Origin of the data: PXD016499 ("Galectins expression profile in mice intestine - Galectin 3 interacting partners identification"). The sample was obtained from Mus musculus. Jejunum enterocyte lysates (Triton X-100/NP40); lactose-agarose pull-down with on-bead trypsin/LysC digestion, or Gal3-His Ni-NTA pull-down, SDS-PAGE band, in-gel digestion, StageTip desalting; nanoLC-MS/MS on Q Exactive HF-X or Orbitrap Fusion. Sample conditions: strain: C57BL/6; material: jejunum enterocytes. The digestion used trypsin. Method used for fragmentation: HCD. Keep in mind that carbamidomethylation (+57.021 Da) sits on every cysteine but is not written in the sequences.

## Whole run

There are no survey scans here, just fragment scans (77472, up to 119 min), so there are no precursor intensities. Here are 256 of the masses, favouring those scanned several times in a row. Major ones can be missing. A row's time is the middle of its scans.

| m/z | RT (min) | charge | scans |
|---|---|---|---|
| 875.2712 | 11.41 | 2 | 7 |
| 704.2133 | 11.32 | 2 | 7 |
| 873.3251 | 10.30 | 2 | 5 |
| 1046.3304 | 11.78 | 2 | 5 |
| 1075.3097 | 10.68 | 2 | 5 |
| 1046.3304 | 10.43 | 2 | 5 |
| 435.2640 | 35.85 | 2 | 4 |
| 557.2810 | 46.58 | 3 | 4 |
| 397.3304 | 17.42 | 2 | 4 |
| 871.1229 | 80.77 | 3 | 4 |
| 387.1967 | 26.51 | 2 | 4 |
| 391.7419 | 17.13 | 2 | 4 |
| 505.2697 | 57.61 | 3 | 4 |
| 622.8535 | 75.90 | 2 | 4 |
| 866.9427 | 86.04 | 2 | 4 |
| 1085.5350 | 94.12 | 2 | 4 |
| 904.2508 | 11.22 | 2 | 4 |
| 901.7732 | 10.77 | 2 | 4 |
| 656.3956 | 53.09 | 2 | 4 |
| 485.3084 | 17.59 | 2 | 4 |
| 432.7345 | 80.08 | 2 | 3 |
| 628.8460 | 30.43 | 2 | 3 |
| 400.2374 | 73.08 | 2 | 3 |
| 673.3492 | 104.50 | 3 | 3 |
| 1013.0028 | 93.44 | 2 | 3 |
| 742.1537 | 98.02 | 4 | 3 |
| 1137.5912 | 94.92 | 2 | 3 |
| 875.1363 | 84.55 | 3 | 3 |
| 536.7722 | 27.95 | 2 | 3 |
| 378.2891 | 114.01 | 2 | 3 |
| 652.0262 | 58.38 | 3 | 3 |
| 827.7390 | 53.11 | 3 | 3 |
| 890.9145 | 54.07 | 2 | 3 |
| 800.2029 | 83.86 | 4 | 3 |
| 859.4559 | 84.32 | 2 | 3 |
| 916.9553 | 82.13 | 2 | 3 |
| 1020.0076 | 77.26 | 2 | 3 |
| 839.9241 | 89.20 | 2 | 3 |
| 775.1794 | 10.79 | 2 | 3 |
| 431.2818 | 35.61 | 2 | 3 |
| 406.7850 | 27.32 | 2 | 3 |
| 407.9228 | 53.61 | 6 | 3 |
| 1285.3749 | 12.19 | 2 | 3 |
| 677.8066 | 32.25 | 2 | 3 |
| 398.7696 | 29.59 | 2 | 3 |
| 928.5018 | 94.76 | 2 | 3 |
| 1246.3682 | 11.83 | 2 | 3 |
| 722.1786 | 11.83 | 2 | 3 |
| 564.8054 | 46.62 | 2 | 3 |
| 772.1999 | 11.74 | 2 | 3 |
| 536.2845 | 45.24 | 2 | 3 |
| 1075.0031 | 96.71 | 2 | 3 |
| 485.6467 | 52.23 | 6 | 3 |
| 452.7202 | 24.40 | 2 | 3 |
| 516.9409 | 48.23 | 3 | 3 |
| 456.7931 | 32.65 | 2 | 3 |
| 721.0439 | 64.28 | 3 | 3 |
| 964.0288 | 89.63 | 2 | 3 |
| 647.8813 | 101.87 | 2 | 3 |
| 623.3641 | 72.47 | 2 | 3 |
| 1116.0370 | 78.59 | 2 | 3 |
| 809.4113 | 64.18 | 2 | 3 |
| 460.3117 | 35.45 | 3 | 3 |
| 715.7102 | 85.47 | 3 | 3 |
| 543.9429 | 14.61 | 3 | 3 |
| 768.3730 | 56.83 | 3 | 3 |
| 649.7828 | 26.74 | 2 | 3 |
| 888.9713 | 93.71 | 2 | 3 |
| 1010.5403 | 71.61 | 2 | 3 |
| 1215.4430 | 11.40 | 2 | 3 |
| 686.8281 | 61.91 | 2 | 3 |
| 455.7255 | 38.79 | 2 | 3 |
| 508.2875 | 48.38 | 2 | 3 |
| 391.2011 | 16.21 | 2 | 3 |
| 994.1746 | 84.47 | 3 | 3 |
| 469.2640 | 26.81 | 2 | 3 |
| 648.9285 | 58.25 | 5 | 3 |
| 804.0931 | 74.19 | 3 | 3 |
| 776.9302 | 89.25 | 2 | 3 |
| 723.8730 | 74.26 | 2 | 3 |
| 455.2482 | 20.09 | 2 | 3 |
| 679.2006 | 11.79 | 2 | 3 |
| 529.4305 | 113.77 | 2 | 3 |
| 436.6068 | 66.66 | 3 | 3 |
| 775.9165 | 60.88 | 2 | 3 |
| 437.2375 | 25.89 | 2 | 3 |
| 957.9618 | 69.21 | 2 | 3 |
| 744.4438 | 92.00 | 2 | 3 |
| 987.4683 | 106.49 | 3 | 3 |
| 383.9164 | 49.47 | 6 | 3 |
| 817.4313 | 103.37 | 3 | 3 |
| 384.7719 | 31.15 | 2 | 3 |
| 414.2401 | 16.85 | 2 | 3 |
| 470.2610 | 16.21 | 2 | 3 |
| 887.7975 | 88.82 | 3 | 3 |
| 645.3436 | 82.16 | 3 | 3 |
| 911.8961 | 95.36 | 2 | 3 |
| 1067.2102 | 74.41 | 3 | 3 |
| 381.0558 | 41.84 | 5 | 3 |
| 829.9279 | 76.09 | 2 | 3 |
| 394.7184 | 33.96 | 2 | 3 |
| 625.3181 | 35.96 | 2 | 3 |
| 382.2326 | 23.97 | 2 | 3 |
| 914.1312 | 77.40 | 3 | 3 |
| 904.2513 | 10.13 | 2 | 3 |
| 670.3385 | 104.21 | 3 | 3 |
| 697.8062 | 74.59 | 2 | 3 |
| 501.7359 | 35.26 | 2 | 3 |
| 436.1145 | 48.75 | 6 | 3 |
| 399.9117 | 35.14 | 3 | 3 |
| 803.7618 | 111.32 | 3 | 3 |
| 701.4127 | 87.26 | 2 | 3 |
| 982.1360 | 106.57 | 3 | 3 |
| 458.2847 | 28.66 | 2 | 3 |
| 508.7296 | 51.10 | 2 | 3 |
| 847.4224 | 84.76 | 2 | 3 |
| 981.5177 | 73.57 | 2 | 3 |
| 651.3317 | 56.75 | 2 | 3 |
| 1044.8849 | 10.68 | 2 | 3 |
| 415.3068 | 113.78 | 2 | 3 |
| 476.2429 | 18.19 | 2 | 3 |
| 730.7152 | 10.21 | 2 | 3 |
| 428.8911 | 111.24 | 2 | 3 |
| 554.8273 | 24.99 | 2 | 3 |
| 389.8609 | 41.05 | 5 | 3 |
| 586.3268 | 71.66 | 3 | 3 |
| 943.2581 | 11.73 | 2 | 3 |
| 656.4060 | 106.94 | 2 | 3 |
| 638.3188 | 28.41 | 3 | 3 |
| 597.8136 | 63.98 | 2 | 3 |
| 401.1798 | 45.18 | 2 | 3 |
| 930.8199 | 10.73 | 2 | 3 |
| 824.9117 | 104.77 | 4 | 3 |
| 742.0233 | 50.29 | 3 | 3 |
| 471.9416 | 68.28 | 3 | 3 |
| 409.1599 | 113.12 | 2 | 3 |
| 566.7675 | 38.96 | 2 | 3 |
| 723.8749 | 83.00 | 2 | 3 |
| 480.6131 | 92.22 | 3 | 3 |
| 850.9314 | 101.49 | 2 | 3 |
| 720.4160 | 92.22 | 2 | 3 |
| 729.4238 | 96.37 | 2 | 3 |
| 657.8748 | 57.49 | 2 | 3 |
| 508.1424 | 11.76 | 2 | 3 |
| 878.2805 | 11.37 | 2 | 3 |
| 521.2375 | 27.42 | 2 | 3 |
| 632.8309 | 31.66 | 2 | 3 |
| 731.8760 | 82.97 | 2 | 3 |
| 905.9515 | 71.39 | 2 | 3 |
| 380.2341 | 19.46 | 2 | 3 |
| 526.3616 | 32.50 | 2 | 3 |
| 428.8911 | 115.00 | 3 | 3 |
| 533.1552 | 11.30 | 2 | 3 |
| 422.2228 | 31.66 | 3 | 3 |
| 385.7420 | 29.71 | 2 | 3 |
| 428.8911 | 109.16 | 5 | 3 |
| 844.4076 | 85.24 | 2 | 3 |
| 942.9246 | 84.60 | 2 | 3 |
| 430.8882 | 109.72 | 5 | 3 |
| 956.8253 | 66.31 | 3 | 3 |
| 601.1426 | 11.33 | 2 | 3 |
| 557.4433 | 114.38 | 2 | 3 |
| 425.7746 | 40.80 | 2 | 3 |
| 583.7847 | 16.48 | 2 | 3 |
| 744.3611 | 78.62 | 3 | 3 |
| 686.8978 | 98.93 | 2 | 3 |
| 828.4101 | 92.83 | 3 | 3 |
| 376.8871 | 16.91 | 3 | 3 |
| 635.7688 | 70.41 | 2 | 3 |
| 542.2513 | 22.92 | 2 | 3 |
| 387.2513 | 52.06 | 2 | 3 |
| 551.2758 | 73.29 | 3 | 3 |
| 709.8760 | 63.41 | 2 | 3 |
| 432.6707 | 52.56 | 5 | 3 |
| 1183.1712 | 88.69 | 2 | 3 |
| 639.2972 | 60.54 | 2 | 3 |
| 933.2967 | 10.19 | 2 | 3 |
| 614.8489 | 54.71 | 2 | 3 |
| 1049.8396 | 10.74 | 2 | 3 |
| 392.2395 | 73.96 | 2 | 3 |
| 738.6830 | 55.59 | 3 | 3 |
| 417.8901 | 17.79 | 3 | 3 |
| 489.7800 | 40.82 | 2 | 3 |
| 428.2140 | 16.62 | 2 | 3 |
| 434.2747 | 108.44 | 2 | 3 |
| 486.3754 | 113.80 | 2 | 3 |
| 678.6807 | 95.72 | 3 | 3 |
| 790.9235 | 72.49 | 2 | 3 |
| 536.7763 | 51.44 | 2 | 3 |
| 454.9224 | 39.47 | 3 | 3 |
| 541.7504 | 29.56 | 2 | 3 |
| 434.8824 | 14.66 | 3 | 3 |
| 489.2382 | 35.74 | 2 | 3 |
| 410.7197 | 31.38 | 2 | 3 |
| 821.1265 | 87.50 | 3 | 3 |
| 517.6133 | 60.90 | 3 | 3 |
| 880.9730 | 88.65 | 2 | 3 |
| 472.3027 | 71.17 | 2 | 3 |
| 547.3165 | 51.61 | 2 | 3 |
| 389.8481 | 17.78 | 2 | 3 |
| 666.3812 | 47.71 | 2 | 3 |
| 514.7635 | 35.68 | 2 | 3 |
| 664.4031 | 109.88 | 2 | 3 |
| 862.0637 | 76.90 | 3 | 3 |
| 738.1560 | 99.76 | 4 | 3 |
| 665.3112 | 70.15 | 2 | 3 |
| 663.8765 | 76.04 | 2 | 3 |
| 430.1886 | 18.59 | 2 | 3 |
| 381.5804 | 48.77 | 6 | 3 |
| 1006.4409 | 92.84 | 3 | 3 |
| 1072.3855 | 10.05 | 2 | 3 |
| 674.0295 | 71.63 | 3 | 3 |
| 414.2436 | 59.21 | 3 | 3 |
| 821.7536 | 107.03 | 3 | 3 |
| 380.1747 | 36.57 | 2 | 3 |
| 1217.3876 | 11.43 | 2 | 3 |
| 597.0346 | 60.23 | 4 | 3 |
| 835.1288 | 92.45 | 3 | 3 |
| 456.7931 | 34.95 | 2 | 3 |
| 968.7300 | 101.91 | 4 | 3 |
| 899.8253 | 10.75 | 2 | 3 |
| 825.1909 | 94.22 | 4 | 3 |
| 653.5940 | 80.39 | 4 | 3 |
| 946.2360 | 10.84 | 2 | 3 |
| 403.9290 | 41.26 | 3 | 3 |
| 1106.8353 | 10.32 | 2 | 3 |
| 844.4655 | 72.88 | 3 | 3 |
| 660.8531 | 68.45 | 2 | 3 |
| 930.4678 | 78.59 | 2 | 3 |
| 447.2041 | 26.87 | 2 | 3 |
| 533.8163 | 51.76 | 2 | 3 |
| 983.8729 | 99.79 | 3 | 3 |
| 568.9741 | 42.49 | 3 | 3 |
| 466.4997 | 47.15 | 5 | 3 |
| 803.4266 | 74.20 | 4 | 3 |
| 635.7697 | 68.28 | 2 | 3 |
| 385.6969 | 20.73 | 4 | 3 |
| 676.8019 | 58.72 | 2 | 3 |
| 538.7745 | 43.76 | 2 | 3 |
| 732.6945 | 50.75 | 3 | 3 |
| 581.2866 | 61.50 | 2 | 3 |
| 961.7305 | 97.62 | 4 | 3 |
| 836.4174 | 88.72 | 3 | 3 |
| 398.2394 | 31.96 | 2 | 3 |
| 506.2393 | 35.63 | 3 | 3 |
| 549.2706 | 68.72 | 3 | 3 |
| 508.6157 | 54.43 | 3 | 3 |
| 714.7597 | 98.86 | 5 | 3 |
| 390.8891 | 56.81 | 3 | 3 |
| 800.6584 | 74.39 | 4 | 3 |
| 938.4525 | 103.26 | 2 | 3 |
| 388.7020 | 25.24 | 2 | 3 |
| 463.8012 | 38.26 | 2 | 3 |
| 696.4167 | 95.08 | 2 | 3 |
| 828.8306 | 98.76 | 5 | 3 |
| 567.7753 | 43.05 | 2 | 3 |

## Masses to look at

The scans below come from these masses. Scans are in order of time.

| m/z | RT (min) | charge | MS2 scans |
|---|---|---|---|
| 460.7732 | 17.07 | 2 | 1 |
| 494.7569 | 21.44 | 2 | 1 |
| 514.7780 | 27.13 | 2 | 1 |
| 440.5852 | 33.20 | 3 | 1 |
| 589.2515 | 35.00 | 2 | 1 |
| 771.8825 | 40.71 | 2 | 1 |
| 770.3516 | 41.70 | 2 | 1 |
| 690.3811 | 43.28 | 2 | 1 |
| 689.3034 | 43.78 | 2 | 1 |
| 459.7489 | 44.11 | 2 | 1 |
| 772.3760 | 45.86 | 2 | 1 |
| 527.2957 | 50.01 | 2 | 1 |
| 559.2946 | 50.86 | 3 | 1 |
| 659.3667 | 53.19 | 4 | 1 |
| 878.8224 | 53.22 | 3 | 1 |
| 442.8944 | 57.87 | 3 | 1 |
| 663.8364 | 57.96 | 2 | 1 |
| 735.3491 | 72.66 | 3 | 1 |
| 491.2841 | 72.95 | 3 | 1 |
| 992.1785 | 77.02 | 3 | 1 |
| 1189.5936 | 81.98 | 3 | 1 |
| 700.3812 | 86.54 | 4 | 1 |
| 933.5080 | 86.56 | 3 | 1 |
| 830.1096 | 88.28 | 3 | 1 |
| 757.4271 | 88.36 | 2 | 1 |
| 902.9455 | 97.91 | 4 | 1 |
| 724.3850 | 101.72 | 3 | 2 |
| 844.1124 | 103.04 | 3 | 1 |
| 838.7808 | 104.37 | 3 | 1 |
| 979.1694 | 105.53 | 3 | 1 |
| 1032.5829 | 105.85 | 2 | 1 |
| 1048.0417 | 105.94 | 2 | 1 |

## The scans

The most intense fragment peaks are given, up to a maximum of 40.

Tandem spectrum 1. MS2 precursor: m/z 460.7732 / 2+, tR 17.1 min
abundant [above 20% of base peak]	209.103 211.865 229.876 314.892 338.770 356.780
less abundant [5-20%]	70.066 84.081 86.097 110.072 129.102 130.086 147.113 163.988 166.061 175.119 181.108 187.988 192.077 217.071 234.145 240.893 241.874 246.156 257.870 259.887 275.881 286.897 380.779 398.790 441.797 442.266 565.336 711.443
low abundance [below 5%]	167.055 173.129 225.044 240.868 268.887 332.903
Peak labels: no ion series assigned
Assignment: unidentified

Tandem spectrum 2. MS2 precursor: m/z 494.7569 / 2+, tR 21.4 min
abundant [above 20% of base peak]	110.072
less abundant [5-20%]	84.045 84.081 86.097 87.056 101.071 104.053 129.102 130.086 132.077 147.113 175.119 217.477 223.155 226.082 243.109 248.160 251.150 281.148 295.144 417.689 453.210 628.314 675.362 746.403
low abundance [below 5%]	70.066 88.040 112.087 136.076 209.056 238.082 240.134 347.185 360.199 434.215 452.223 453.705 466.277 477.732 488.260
Peak labels: 147.113 y1 +K, 248.160 y2 +T, 675.362 y6, 746.403 y7 +A, 243.109 b2 +NQ, 129.102 y1-H2O, 130.086 y1-NH3, 226.082 b2-NH3, 87.056 a1, 84.045 immonium Q-NH3, 84.081 immonium K-NH3, 86.097 immonium L/I, 88.040 immonium D, 101.071 immonium Q
Assignment: NQAADQITK (confidence 99%)

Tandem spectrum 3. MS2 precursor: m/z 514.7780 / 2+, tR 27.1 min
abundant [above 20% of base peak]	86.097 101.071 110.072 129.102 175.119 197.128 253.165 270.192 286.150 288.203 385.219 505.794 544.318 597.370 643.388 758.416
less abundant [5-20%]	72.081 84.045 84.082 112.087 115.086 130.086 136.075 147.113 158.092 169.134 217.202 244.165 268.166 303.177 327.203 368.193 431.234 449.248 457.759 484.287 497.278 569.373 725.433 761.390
Peak labels: 175.119 y1 +R, 303.177 y2 +Q, 761.390 y7, 197.128 b2 +[Delta:H(2)C(2)]-IG, 268.166 b3 +A, 158.092 y1-NH3, 286.150 y2-NH3, 169.134 a2, 84.045 immonium Q-NH3, 86.097 immonium L/I, 101.071 immonium Q, 112.087 immonium R-NH3
Assignment: [Delta:H(2)C(2)]-IGASTQAAQR (confidence 40%)

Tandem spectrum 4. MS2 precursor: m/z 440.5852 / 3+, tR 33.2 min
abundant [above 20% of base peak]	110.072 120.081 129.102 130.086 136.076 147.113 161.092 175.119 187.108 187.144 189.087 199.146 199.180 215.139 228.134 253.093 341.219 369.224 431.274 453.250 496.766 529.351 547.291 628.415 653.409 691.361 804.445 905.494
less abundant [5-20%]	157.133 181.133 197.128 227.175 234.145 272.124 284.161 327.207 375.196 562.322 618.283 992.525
Peak labels: 147.113 y1 +K, 234.145 y2 +S, 562.322 y5 +KEA, 691.361 y6 +E, 804.445 y7 +L, 905.494 y8 +T, 453.250 y8^2, 992.525 y9 +S, 496.766 y9^2, 547.291 y10^2 +T, 227.175 b2 +II, 129.102 y1-H2O, 130.086 y1-NH3, 199.180 a2
Assignment: IITSTLEKEASK (confidence 99%)

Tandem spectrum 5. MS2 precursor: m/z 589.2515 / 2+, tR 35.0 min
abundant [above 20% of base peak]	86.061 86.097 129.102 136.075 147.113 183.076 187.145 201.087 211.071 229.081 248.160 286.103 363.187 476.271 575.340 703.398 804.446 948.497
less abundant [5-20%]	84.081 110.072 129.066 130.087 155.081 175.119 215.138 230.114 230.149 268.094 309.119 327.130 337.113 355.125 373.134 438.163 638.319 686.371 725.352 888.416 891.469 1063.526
Peak labels: 175.119 y1 +R, 638.319 y5, 725.352 y6 +S, 363.187 y6^2, 888.416 y7 +Y, 136.075 immonium Y
Assignment: ECYSTFTNR (confidence 90%)

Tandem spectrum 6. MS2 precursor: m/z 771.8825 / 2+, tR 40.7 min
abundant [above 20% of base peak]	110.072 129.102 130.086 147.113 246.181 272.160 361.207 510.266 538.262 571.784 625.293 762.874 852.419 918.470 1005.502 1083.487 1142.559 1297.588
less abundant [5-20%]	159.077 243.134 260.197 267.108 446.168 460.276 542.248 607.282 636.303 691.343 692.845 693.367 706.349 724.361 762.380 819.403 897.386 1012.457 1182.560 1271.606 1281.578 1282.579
Peak labels: 147.113 y1 +K, 246.181 y2 +V, 361.207 y3 +D, 460.276 y4 +V, 691.343 y6 +CA, 819.403 y7 +Q, 918.470 y8 +V, 1005.502 y9 +S, 1142.559 y10 +H, 571.784 y10^2, 1271.606 y11 +E, 636.303 y11^2, 692.845 y12^2 +L, 159.077 b2 +SA, 272.160 b3 +L, 538.262 b5 +EH, 625.293 b6 +S, 724.361 b7 +V, 852.419 b8 +Q, 1012.457 b9 +C, 1083.487 b10 +A, 542.248 b10^2, 1182.560 b11 +V, 1297.588 b12 +D, 129.102 y1-H2O, 130.086 y1-NH3, 607.282 b6-H2O, 706.349 b7-H2O, 510.266 a5, 762.874 parent-H2O^2, 243.134 internal LE, 267.108 internal EH, 446.168 internal CAVD, 110.072 immonium H
Assignment: SALEHSVQCAVDVK (confidence 99%)

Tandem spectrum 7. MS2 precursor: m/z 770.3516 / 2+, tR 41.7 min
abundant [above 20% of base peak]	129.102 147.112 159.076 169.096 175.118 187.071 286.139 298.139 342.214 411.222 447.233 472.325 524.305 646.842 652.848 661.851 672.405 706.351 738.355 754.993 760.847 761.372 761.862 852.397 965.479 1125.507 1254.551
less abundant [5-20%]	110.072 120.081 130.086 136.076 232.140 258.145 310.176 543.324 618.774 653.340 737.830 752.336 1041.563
Peak labels: 147.112 y1 +K, 310.176 y2 +Y, 447.233 y3 +H, 738.355 y5 +YQ, 852.397 y6 +N, 965.479 y7 +L, 1125.507 y8 +C, 1254.551 y9 +E, 187.071 b2 +DA, 286.139 b3 +V, 129.102 y1-H2O, 130.086 y1-NH3, 618.774 y9-H2O^2, 159.076 a2, 258.145 a3, 110.072 immonium H, 136.076 immonium Y
Assignment: DAVECLNYQHYK (confidence 99%)

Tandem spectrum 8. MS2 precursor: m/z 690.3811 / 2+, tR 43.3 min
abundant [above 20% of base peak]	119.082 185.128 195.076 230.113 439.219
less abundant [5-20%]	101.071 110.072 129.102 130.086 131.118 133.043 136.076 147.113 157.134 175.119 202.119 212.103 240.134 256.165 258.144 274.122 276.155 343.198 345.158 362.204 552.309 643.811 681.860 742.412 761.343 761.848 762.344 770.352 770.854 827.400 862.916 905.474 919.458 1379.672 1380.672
Peak labels: 147.113 y1 +K, 362.204 y3 +SQ, 742.412 b6, 905.474 b7 +Y, 129.102 y1-H2O, 130.086 y1-NH3, 258.144 y2-NH3, 681.860 parent-NH3^2, 101.071 immonium Q, 136.076 immonium Y
Assignment: RTEELIYLSQK (confidence 90%)

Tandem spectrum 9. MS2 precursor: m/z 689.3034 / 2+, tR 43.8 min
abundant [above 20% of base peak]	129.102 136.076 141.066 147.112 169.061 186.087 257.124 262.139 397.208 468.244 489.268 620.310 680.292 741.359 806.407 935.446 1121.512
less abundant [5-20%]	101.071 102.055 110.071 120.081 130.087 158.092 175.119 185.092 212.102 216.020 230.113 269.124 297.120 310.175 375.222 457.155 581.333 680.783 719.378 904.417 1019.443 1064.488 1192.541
Peak labels: 147.112 y1 +K, 310.175 y2 +Y, 397.208 y3 +S, 468.244 y4 +A, 581.333 y5 +L, 741.359 y6 +C, 904.417 y7 +Y, 1019.443 y8 +D, 230.113 b2 +QT, 129.102 y1-H2O, 130.087 y1-NH3, 212.102 b2-H2O, 457.155 b4-NH3, 101.071 a1, 680.292 parent-H2O^2, 680.783 parent-NH3^2, 102.055 immonium E, 136.076 immonium Y
Assignment: QTEDYCLASYK (confidence 99%)

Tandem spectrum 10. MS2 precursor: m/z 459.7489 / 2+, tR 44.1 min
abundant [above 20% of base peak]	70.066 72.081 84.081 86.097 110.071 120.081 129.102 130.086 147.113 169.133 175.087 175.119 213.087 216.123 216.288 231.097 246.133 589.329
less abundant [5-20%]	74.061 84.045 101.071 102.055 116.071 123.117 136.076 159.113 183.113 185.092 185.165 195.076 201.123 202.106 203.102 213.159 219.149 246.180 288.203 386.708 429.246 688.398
Peak labels: no ion series assigned
Assignment: no peptide assigned

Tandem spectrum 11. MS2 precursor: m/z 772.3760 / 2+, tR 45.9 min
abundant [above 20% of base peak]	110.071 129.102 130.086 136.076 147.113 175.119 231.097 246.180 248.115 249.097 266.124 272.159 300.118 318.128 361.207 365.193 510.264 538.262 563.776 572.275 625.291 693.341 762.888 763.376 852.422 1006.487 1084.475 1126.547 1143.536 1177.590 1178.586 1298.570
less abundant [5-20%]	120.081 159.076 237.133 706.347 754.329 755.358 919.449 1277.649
Compared with scan 6, this peptide measures about 0.99 Da heavier. Shared peaks include scan 6's b2, b3, b5, b6, y1, y2 and y3. Moved by the same mass: scan 6's b10 to 1084.475, b12 to 1298.570, y8 to 919.449, y9 to 1006.487, y10 to 1143.536.
Peak labels: 147.113 y1 +K, 246.180 y2 +V, 361.207 y3 +D, 919.449 y8, 1006.487 y9 +S, 1143.536 y10 +H, 572.275 y10^2, 693.341 y12^2 +LE, 159.076 b2 +SA, 272.159 b3 +L, 538.262 b5 +EH, 625.291 b6 +S, 1084.475 b10, 1298.570 b12 +VD, 129.102 y1-H2O, 130.086 y1-NH3, 706.347 b7-H2O, 510.264 a5, 763.376 parent-H2O^2, 110.071 immonium H
Assignment: SALEHSVQ[Deamidated]CAVDVK (confidence 85%)

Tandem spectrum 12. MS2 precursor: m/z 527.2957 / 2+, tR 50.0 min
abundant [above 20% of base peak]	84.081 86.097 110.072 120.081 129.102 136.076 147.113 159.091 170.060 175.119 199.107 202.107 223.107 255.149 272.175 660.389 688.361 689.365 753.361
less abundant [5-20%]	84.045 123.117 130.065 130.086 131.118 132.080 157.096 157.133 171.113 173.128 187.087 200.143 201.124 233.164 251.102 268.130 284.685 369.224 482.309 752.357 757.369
Peak labels: 175.119 y1 +R, 157.133 a2, 86.097 immonium L/I, 120.081 immonium F, 136.076 immonium Y
Assignment: AIRDYLFR (confidence 60%)

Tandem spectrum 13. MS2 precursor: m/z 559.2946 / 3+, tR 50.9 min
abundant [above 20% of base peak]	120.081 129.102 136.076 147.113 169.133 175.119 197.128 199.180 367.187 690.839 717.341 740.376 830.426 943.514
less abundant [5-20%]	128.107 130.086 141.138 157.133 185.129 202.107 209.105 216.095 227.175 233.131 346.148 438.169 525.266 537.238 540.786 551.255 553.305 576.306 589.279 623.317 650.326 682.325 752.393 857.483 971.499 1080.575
Peak labels: 175.119 y1 +R, 589.279 y4 +YNH, 717.341 y5 +Q, 830.426 y6 +L, 943.514 y7 +L, 1080.575 y8 +H, 540.786 y8^2, 576.306 y9^2 +A, 690.839 y11^2 +ND, 740.376 y12^2 +V, 197.128 b2 +[Delta:H(2)C(2)]-VA, 525.266 b5 +VND, 367.187 b7^2 +AH, 682.325 y11-NH3^2, 169.133 a2, 199.180 internal LL-CO, 209.105 internal AH, 227.175 internal LL, 136.076 immonium Y
Assignment: [Delta:H(2)C(2)]-VAVNDAHLLQYNHR (confidence 80%)

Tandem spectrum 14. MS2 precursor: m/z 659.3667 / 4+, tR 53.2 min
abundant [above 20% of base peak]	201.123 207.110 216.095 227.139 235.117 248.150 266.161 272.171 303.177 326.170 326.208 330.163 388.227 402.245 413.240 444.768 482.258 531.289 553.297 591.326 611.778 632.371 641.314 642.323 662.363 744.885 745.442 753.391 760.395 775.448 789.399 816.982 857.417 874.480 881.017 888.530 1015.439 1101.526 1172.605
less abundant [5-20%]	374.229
Peak labels: 303.177 y2 +QR, 402.245 y3 +V, 531.289 y4 +E, 760.395 y6 +TQ, 1172.605 y10, 753.391 y13^2 +PHV, 266.161 b2 +HK, 591.326 b5 +PLD, 775.448 b7 +IA, 388.227 b7^2, 888.530 b8 +L, 444.768 b8^2, 816.982 b15^2, 881.017 b16^2 +Q, 642.323 y5-NH3, 857.417 y7-NH3, 744.885 y13-NH3^2, 248.150 b2-H2O, 235.117 internal PH, 326.170 internal PLD, 413.240 internal LDIA
Assignment: HKPLDIALLQPHVVAQNTQEVQR (confidence 99%)

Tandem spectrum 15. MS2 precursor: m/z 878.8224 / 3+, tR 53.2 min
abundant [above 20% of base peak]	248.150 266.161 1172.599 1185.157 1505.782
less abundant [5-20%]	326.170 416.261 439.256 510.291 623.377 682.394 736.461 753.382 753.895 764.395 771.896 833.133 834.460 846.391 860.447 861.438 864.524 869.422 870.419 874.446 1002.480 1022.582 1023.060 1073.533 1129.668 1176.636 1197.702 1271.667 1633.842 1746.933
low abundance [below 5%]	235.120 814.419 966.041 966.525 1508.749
The same neutral mass as scan 14, in a different charge state and at about the same time. The peaks in common include scan 14's b2, y10 and y13^2.
Peak labels: 874.446 y7, 1002.480 y8 +Q, 1073.533 y9 +A, 1172.599 y10 +V, 1271.667 y11 +V, 1505.782 y13 +PH, 753.382 y13^2, 1633.842 y14 +Q, 1746.933 y15 +L, 966.041 y17^2 +AL, 1022.582 y18^2 +I, 1185.157 y21^2 +PLD, 833.133 y22^3 +K, 266.161 b2 +HK, 1129.668 b10, 682.394 b12^2 +PH, 1176.636 y21-NH3^2, 248.150 b2-H2O, 235.120 internal PH, 326.170 internal PLD, 439.256 internal PLDI, 510.291 internal PLDIA, 623.377 internal PLDIAL
Assignment: HKPLDIALLQPHVVAQNTQEVQR (confidence 99%)

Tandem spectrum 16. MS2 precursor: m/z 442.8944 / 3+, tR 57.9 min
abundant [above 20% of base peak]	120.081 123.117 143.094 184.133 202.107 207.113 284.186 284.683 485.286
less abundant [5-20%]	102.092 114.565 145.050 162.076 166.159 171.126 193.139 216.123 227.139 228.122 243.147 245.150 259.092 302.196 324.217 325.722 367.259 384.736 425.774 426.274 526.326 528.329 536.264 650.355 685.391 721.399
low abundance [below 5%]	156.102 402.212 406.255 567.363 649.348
Peak labels: 650.355 y5, 721.399 y6 +A, 207.113 a2, 120.081 immonium F
Assignment: SFEEIAAEFRK (confidence 60%)

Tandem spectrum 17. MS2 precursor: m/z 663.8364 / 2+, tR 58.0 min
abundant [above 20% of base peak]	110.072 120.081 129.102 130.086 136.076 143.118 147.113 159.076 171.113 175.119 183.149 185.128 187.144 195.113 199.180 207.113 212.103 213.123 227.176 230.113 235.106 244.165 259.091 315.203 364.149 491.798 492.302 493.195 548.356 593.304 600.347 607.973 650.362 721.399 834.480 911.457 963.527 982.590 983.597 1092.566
Peak labels: 147.113 y1 +K, 650.362 y5, 721.399 y6 +A, 834.480 y7 +I, 963.527 y8 +E, 1092.566 y9 +E, 235.106 b2 +SF, 364.149 b3 +E, 493.195 b4 +E, 129.102 y1-H2O, 130.086 y1-NH3, 207.113 a2, 120.081 immonium F
Assignment: SFEEIAAEFRK (confidence 99%)

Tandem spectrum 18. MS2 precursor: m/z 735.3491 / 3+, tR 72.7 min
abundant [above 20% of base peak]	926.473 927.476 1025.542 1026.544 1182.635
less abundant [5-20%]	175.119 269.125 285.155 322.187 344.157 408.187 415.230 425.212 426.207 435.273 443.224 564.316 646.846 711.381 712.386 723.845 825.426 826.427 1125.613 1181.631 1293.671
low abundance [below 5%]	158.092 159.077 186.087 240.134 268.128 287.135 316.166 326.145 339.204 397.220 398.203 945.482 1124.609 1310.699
Peak labels: 175.119 y1 +R, 723.845 y12^2, 158.092 y1-NH3
Assignment: CQQVLEPPYDEMFAAHLR (confidence 60%) / APSDTTNGTSSSKGSSHNKGQR (confidence 10%)
Another precursor seems to contribute: GTQGVVTNFEIFR, 2+, precursor 734.38. Ions: 159.077 b2, 287.135 b3, 322.187 y2, 344.157 b4, 435.273 y3, 443.224 b5, 564.316 y4, 711.381 y5, 825.426 y6, 926.473 y7, 1025.542 y8, 1124.609 y9, 1181.631 y10

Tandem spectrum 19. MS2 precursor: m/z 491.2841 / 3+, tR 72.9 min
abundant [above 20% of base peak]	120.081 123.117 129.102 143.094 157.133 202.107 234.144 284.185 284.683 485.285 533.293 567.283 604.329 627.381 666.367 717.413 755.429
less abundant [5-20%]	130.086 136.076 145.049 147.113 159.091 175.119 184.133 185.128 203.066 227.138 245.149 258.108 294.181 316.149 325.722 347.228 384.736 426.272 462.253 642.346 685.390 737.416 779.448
Peak labels: 147.113 y1 +K, 234.144 y2 +S, 347.228 y3 +L, 462.253 y4 +D, 533.293 y5 +A, 604.329 y6 +A, 717.413 y7 +I, 755.429 b7, 129.102 y1-H2O, 130.086 y1-NH3, 737.416 b7-H2O, 258.108 internal AAD, 316.149 internal DLS
Assignment: EKEILAAIAADLSK (confidence 99%)

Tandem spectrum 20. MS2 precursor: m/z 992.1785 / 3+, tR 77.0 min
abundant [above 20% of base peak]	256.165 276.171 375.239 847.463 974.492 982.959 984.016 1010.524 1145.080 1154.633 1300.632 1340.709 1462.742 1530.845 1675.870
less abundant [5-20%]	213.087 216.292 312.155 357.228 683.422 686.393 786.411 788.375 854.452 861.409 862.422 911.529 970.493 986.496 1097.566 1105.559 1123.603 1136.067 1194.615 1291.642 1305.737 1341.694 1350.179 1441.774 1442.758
Peak labels: 683.422 y7, 911.529 y9 +EV, 1154.633 y11 +GW, 1340.709 y12 +W, 1441.774 y13 +T, 1675.870 y15 +PH, 1145.080 y21^2, 1194.615 y22^2 +V, 1300.632 y24^2 +PD, 1350.179 y25^2 +V, 276.171 b2 +FK, 375.239 b3 +V, 686.393 b6 +PDV, 1136.067 y21-H2O^2, 1291.642 y24-H2O^2, 357.228 b3-H2O, 986.496 parent-NH3^3, 213.087 internal PD, 312.155 internal VPD
Assignment: FKVPDVPQGTETPHTWGWEVAGGPILR (confidence 90%)

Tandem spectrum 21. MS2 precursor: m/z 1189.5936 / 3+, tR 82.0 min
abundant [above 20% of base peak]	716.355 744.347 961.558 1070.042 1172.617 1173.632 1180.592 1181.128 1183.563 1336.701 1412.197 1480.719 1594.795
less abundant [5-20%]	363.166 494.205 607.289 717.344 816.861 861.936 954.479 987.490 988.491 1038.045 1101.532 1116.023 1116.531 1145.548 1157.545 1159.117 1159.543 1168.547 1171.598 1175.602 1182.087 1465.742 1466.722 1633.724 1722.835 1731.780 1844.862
Peak labels: 961.558 y8, 1173.632 y10 +PD, 1336.701 y11 +Y, 1465.742 y12 +E, 1594.795 y13 +E, 861.936 y14^2 +K, 1412.197 y24^2, 1480.719 y25^2 +H, 363.166 b3 +FSQ, 494.205 b4 +M, 607.289 b5 +L, 744.347 b6 +H, 954.479 b8 +PI, 1101.532 b9 +F, 816.861 b14^2, 1731.780 b15 +V, 1844.862 b16 +I, 1116.023 b19^2 +KEE, 716.355 a6, 1183.563 parent-H2O^3, 1116.531 b19^2 iso1
Assignment: FSQMLHPIFEEASDVIKEEYPDKNQVVFAR (confidence 90%)

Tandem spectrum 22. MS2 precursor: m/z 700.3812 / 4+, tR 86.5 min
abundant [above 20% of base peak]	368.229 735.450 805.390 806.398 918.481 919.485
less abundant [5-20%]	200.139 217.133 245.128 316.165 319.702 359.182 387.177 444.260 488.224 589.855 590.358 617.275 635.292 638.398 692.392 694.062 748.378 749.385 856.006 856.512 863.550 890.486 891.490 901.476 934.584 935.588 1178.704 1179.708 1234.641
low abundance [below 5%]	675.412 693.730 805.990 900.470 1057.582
Peak labels: 692.392 y12^2, 1057.582 y18^2, 748.378 b13-NH3^2
Assignment: ISEQVQFLDIKNPLGMHNLLAYVR (confidence 60%)

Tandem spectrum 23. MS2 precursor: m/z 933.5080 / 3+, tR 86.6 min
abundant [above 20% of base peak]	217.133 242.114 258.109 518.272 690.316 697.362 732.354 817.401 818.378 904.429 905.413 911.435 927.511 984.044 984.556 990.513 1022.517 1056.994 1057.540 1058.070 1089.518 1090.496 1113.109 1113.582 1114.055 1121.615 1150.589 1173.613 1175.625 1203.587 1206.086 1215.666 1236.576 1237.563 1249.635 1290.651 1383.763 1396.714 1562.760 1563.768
Peak labels: 1383.763 y12, 927.511 y16^2, 984.044 y17^2 +L, 1121.615 y19^2 +QF, 1173.613 b10, 1113.109 y19-NH3^2
Assignment: ISEQVQFLDIKNPLGMHNLLAYVR (confidence 60%)

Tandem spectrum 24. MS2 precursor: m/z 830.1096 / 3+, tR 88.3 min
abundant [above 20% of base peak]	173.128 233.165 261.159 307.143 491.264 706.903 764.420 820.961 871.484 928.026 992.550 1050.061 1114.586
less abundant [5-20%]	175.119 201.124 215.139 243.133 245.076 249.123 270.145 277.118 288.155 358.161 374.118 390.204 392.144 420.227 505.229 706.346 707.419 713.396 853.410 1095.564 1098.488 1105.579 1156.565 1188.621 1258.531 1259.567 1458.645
Peak labels: 307.143 y2 +CK, 420.227 y3 +L, 491.264 y4 +A, 706.903 y12^2, 764.420 y13^2 +D, 820.961 y14^2 +L, 871.484 y15^2 +T, 928.026 y16^2 +L, 992.550 y17^2 +E, 1050.061 y18^2 +D, 1114.586 y19^2 +E, 261.159 b2 +LF, 390.204 b3 +E, 505.229 b4 +D, 1105.579 y19-H2O^2, 233.165 a2, 215.139 internal LT, 243.133 internal EL, 245.076 internal ED, 249.123 internal FE-CO, 277.118 internal FE, 358.161 internal DEL, 374.118 internal EDE, 392.144 internal FED
Assignment: LFEDELTLDNLTRPQLVALCK (confidence 99%)

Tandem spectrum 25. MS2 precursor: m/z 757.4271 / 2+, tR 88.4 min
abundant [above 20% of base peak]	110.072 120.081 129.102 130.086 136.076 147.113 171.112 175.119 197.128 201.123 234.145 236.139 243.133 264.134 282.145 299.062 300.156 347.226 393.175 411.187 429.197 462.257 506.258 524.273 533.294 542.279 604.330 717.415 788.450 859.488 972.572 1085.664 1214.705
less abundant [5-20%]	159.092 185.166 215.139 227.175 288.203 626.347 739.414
Relative to scan 19, this peptide measures about 42.01 Da heavier. Shared peaks include that scan's y1, y2, y3, y4, y5, y6 and y7.
Peak labels: 147.113 y1 +K, 234.145 y2 +S, 347.226 y3 +L, 462.257 y4 +D, 533.294 y5 +A, 604.330 y6 +A, 717.415 y7 +I, 788.450 y8 +A, 859.488 y9 +A, 972.572 y10 +L, 1085.664 y11 +I, 1214.705 y12 +E, 300.156 b2 +[Acetyl]-EK, 429.197 b3 +E, 542.279 b4 +I, 129.102 y1-H2O, 130.086 y1-NH3, 282.145 b2-H2O, 411.187 b3-H2O, 524.273 b4-H2O, 201.123 internal LS, 215.139 internal EI-CO, 227.175 internal IL, 243.133 internal EI
Assignment: [Acetyl]-EKEILAAIAADLSK (confidence 85%)

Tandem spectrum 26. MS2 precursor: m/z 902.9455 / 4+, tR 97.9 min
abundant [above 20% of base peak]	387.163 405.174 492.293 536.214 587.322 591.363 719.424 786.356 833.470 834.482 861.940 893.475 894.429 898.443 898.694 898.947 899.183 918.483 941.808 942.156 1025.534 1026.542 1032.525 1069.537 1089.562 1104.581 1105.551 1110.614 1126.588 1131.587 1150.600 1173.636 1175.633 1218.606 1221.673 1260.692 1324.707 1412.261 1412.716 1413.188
Peak labels: 492.293 y4, 591.363 y5 +V, 719.424 y6 +Q, 833.470 y7 +N, 1173.636 y10 +PDK, 587.322 y10^2, 861.940 y14^2, 918.483 y15^2 +I, 1025.534 y17^2 +DV, 1104.581 y19^2 +AS, 941.808 y24^3, 405.174 b3 +[Acetyl]-FSQ, 536.214 b4 +M, 786.356 b6 +LH, 387.163 b3-H2O, 898.443 parent-H2O^4, 898.694 parent-NH3^4, 898.947 parent-NH3^4 iso1
Assignment: [Acetyl]-FSQMLHPIFEEASDVIKEEYPDKNQVVFAR (confidence 40%)

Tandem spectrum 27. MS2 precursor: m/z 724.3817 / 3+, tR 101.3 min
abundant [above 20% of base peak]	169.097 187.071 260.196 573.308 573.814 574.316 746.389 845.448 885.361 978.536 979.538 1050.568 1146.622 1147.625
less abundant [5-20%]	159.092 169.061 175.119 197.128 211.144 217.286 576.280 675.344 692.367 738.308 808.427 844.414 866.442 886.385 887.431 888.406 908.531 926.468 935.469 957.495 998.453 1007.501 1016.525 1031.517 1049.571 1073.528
Peak labels: 197.128 y3^2 +VFK, 1049.571 y9, 1146.622 y10 +P, 573.814 y10^2, 1050.568 y18^2, 926.468 b8, 675.344 b12^2, 1007.501 b9-H2O
Assignment: AVDP[Oxidation]LEERVPVQNDVTVFK (confidence 25%)

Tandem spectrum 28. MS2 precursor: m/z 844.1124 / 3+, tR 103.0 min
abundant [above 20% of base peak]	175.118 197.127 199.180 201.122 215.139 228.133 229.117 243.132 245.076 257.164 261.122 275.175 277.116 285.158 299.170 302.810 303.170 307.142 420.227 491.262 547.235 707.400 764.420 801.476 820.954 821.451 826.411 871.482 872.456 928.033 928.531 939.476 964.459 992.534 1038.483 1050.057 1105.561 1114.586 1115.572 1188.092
Compared with scan 24, this peptide measures about 42.01 Da heavier. Recurring here: that scan's y4, y13^2, y14^2, y15^2, y16^2, y17^2, y18^2 and y19^2. Moved by the same mass: that scan's b2 to 303.170, b4 to 547.235.
Peak labels: 307.142 y2 +CK, 420.227 y3 +L, 491.262 y4 +A, 928.531 y8, 764.420 y13^2, 820.954 y14^2 +L, 871.482 y15^2 +T, 928.033 y16^2 +L, 992.534 y17^2 +E, 1050.057 y18^2 +D, 1114.586 y19^2 +E, 303.170 b2 +[Acetyl]-LF, 547.235 b4 +ED, 1105.561 y19-H2O^2, 285.158 b2-H2O, 275.175 a2, 197.127 internal LT-H2O, 201.122 internal LD-CO, 215.139 internal LT, 228.133 internal NL, 229.117 internal LD, 243.132 internal EL, 245.076 internal ED, 277.116 internal FE, 821.451 y14^2 iso1
Assignment: [Acetyl]-LFEDELTLDNLTRPQLVALCK (confidence 65%)

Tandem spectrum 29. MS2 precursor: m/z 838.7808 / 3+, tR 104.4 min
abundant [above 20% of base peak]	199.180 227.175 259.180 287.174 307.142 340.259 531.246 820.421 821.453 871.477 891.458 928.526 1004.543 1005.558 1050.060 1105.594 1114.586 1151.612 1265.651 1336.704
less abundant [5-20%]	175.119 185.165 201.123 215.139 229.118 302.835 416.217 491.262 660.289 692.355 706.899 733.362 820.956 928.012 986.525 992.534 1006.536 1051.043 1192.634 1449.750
Compared with scan 24, this peptide measures about 26.01 Da heavier. The peaks in common include that scan's y4, y12^2, y14^2, y15^2, y16^2, y17^2, y18^2 and y19^2. Moved by the same mass: scan 24's b2 to 287.174, b3 to 416.217, b4 to 531.246.
Peak labels: 307.142 y2 +CK, 491.262 y4 +AL, 928.526 y8, 706.899 y12^2, 820.956 y14^2 +LD, 871.477 y15^2 +T, 928.012 y16^2 +L, 992.534 y17^2 +E, 1050.060 y18^2 +D, 1114.586 y19^2 +E, 287.174 b2 +[Delta:H(2)C(2)]-LF, 416.217 b3 +E, 531.246 b4 +D, 660.289 b5 +E, 1105.594 y19-H2O^2, 259.180 a2, 201.123 internal LD-CO, 215.139 internal LT, 229.118 internal LD, 821.453 y14^2 iso1
Assignment: [Delta:H(2)C(2)]-LFEDELTLDNLTRPQLVALCK (confidence 75%)

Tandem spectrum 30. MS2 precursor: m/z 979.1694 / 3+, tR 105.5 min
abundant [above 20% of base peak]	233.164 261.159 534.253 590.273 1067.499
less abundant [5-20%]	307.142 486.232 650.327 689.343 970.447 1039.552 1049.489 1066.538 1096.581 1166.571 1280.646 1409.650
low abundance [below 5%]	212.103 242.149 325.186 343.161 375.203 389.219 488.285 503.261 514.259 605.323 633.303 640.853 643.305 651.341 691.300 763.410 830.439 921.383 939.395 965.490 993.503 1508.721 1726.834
Peak labels: 514.259 y4, 643.305 y5 +E, 970.447 y8 +PTE, 1067.499 y9 +P, 534.253 y9^2, 1166.571 y10 +V, 1409.650 y12 +EN, 1508.721 y13 +V, 1726.834 y15 +AF, 261.159 b2 +FL, 389.219 b3 +Q, 503.261 b4 +N, 650.327 b5 +F, 763.410 b6 +L, 1039.552 b8 +LY, 1096.581 b9 +G, 1049.489 y9-H2O, 486.232 b4-NH3, 633.303 b5-NH3, 233.164 a2, 242.149 internal LQ, 343.161 internal VEN, 375.203 internal NFL, 488.285 internal NFLL, 691.300 internal PPTEEH
Assignment: FLQNFLLYGIAFVENVPPTEEHTEK (confidence 99%)

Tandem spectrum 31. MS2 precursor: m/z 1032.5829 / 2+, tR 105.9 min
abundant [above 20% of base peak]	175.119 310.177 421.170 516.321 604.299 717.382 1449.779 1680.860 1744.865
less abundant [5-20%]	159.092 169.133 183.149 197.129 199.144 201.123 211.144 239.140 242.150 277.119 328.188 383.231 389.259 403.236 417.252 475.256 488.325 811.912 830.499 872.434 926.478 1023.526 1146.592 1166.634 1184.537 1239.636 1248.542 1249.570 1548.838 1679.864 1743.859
Peak labels: 175.119 y1 +R, 488.325 y4 +TVL, 926.478 y8, 1239.636 y11 +AEI, 1449.779 y13 +PL, 1548.838 y14 +V, 199.144 b2 +VV, 516.321 b5 +LGF, 417.252 internal VLGF
Assignment: VVLGFVPLAEIMGYSTVLR (confidence 90%)

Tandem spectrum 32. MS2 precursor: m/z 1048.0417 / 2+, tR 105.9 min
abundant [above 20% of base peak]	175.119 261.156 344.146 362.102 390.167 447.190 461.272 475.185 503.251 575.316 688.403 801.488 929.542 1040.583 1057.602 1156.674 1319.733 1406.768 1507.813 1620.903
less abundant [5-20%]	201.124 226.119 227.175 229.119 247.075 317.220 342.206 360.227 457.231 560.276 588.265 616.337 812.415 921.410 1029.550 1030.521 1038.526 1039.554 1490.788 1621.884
Peak labels: 261.156 y2 +NK, 360.227 y3 +V, 461.272 y4 +T, 575.316 y5 +N, 688.403 y6 +L, 801.488 y7 +L, 929.542 y8 +Q, 1057.602 y9 +Q, 1156.674 y10 +V, 1319.733 y11 +Y, 1406.768 y12 +S, 1507.813 y13 +T, 1620.903 y14 +L, 247.075 b2 +MD, 362.102 b3 +D, 475.185 b4 +L, 588.265 b5 +L, 1040.583 y9-NH3, 1490.788 y13-NH3, 921.410 b8-H2O, 447.190 a4, 560.276 a5, 201.124 internal TV, 227.175 internal LL, 229.119 internal DL, 342.206 internal DLL, 344.146 internal DDL, 457.231 internal DDLL
Assignment: MDDLLTSYVQQLLNTVNK (confidence 99%)

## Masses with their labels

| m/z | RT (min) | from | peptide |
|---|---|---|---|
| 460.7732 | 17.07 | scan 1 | not assigned |
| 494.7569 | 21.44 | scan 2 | NQAADQITK |
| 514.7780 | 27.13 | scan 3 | [Delta:H(2)C(2)]-IGASTQAAQR (only a guess) |
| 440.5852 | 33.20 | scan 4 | IITSTLEKEASK |
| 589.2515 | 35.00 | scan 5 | ECYSTFTNR |
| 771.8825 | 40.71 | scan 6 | SALEHSVQCAVDVK |
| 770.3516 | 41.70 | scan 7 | DAVECLNYQHYK |
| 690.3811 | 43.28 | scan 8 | RTEELIYLSQK |
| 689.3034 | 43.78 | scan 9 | QTEDYCLASYK |
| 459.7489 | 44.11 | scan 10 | not assigned |
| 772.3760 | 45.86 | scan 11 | SALEHSVQ[Deamidated]CAVDVK |
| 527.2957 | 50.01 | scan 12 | AIRDYLFR (uncertain) |
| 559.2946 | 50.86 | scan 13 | [Delta:H(2)C(2)]-VAVNDAHLLQYNHR (uncertain) |
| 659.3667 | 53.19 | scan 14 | HKPLDIALLQPHVVAQNTQEVQR |
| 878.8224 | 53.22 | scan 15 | HKPLDIALLQPHVVAQNTQEVQR |
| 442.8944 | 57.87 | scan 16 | SFEEIAAEFRK (uncertain) |
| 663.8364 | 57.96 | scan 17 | SFEEIAAEFRK |
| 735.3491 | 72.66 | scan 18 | CQQVLEPPYDEMFAAHLR (uncertain) |
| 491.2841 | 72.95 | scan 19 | EKEILAAIAADLSK |
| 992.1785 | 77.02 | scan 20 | FKVPDVPQGTETPHTWGWEVAGGPILR |
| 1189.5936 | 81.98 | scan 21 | FSQMLHPIFEEASDVIKEEYPDKNQVVFAR |
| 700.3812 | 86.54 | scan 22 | ISEQVQFLDIKNPLGMHNLLAYVR (uncertain) |
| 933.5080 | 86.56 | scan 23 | ISEQVQFLDIKNPLGMHNLLAYVR (uncertain) |
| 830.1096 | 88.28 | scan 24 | LFEDELTLDNLTRPQLVALCK |
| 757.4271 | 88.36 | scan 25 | [Acetyl]-EKEILAAIAADLSK |
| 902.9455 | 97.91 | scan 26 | [Acetyl]-FSQMLHPIFEEASDVIKEEYPDKNQVVFAR (only a guess) |
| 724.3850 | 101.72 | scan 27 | AVDP[Oxidation]LEERVPVQNDVTVFK (only a guess) |
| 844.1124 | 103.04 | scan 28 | [Acetyl]-LFEDELTLDNLTRPQLVALCK (uncertain) |
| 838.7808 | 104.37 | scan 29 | [Delta:H(2)C(2)]-LFEDELTLDNLTRPQLVALCK (uncertain) |
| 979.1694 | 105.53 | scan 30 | FLQNFLLYGIAFVENVPPTEEHTEK |
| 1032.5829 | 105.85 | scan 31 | VVLGFVPLAEIMGYSTVLR |
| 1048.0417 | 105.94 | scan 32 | MDDLLTSYVQQLLNTVNK |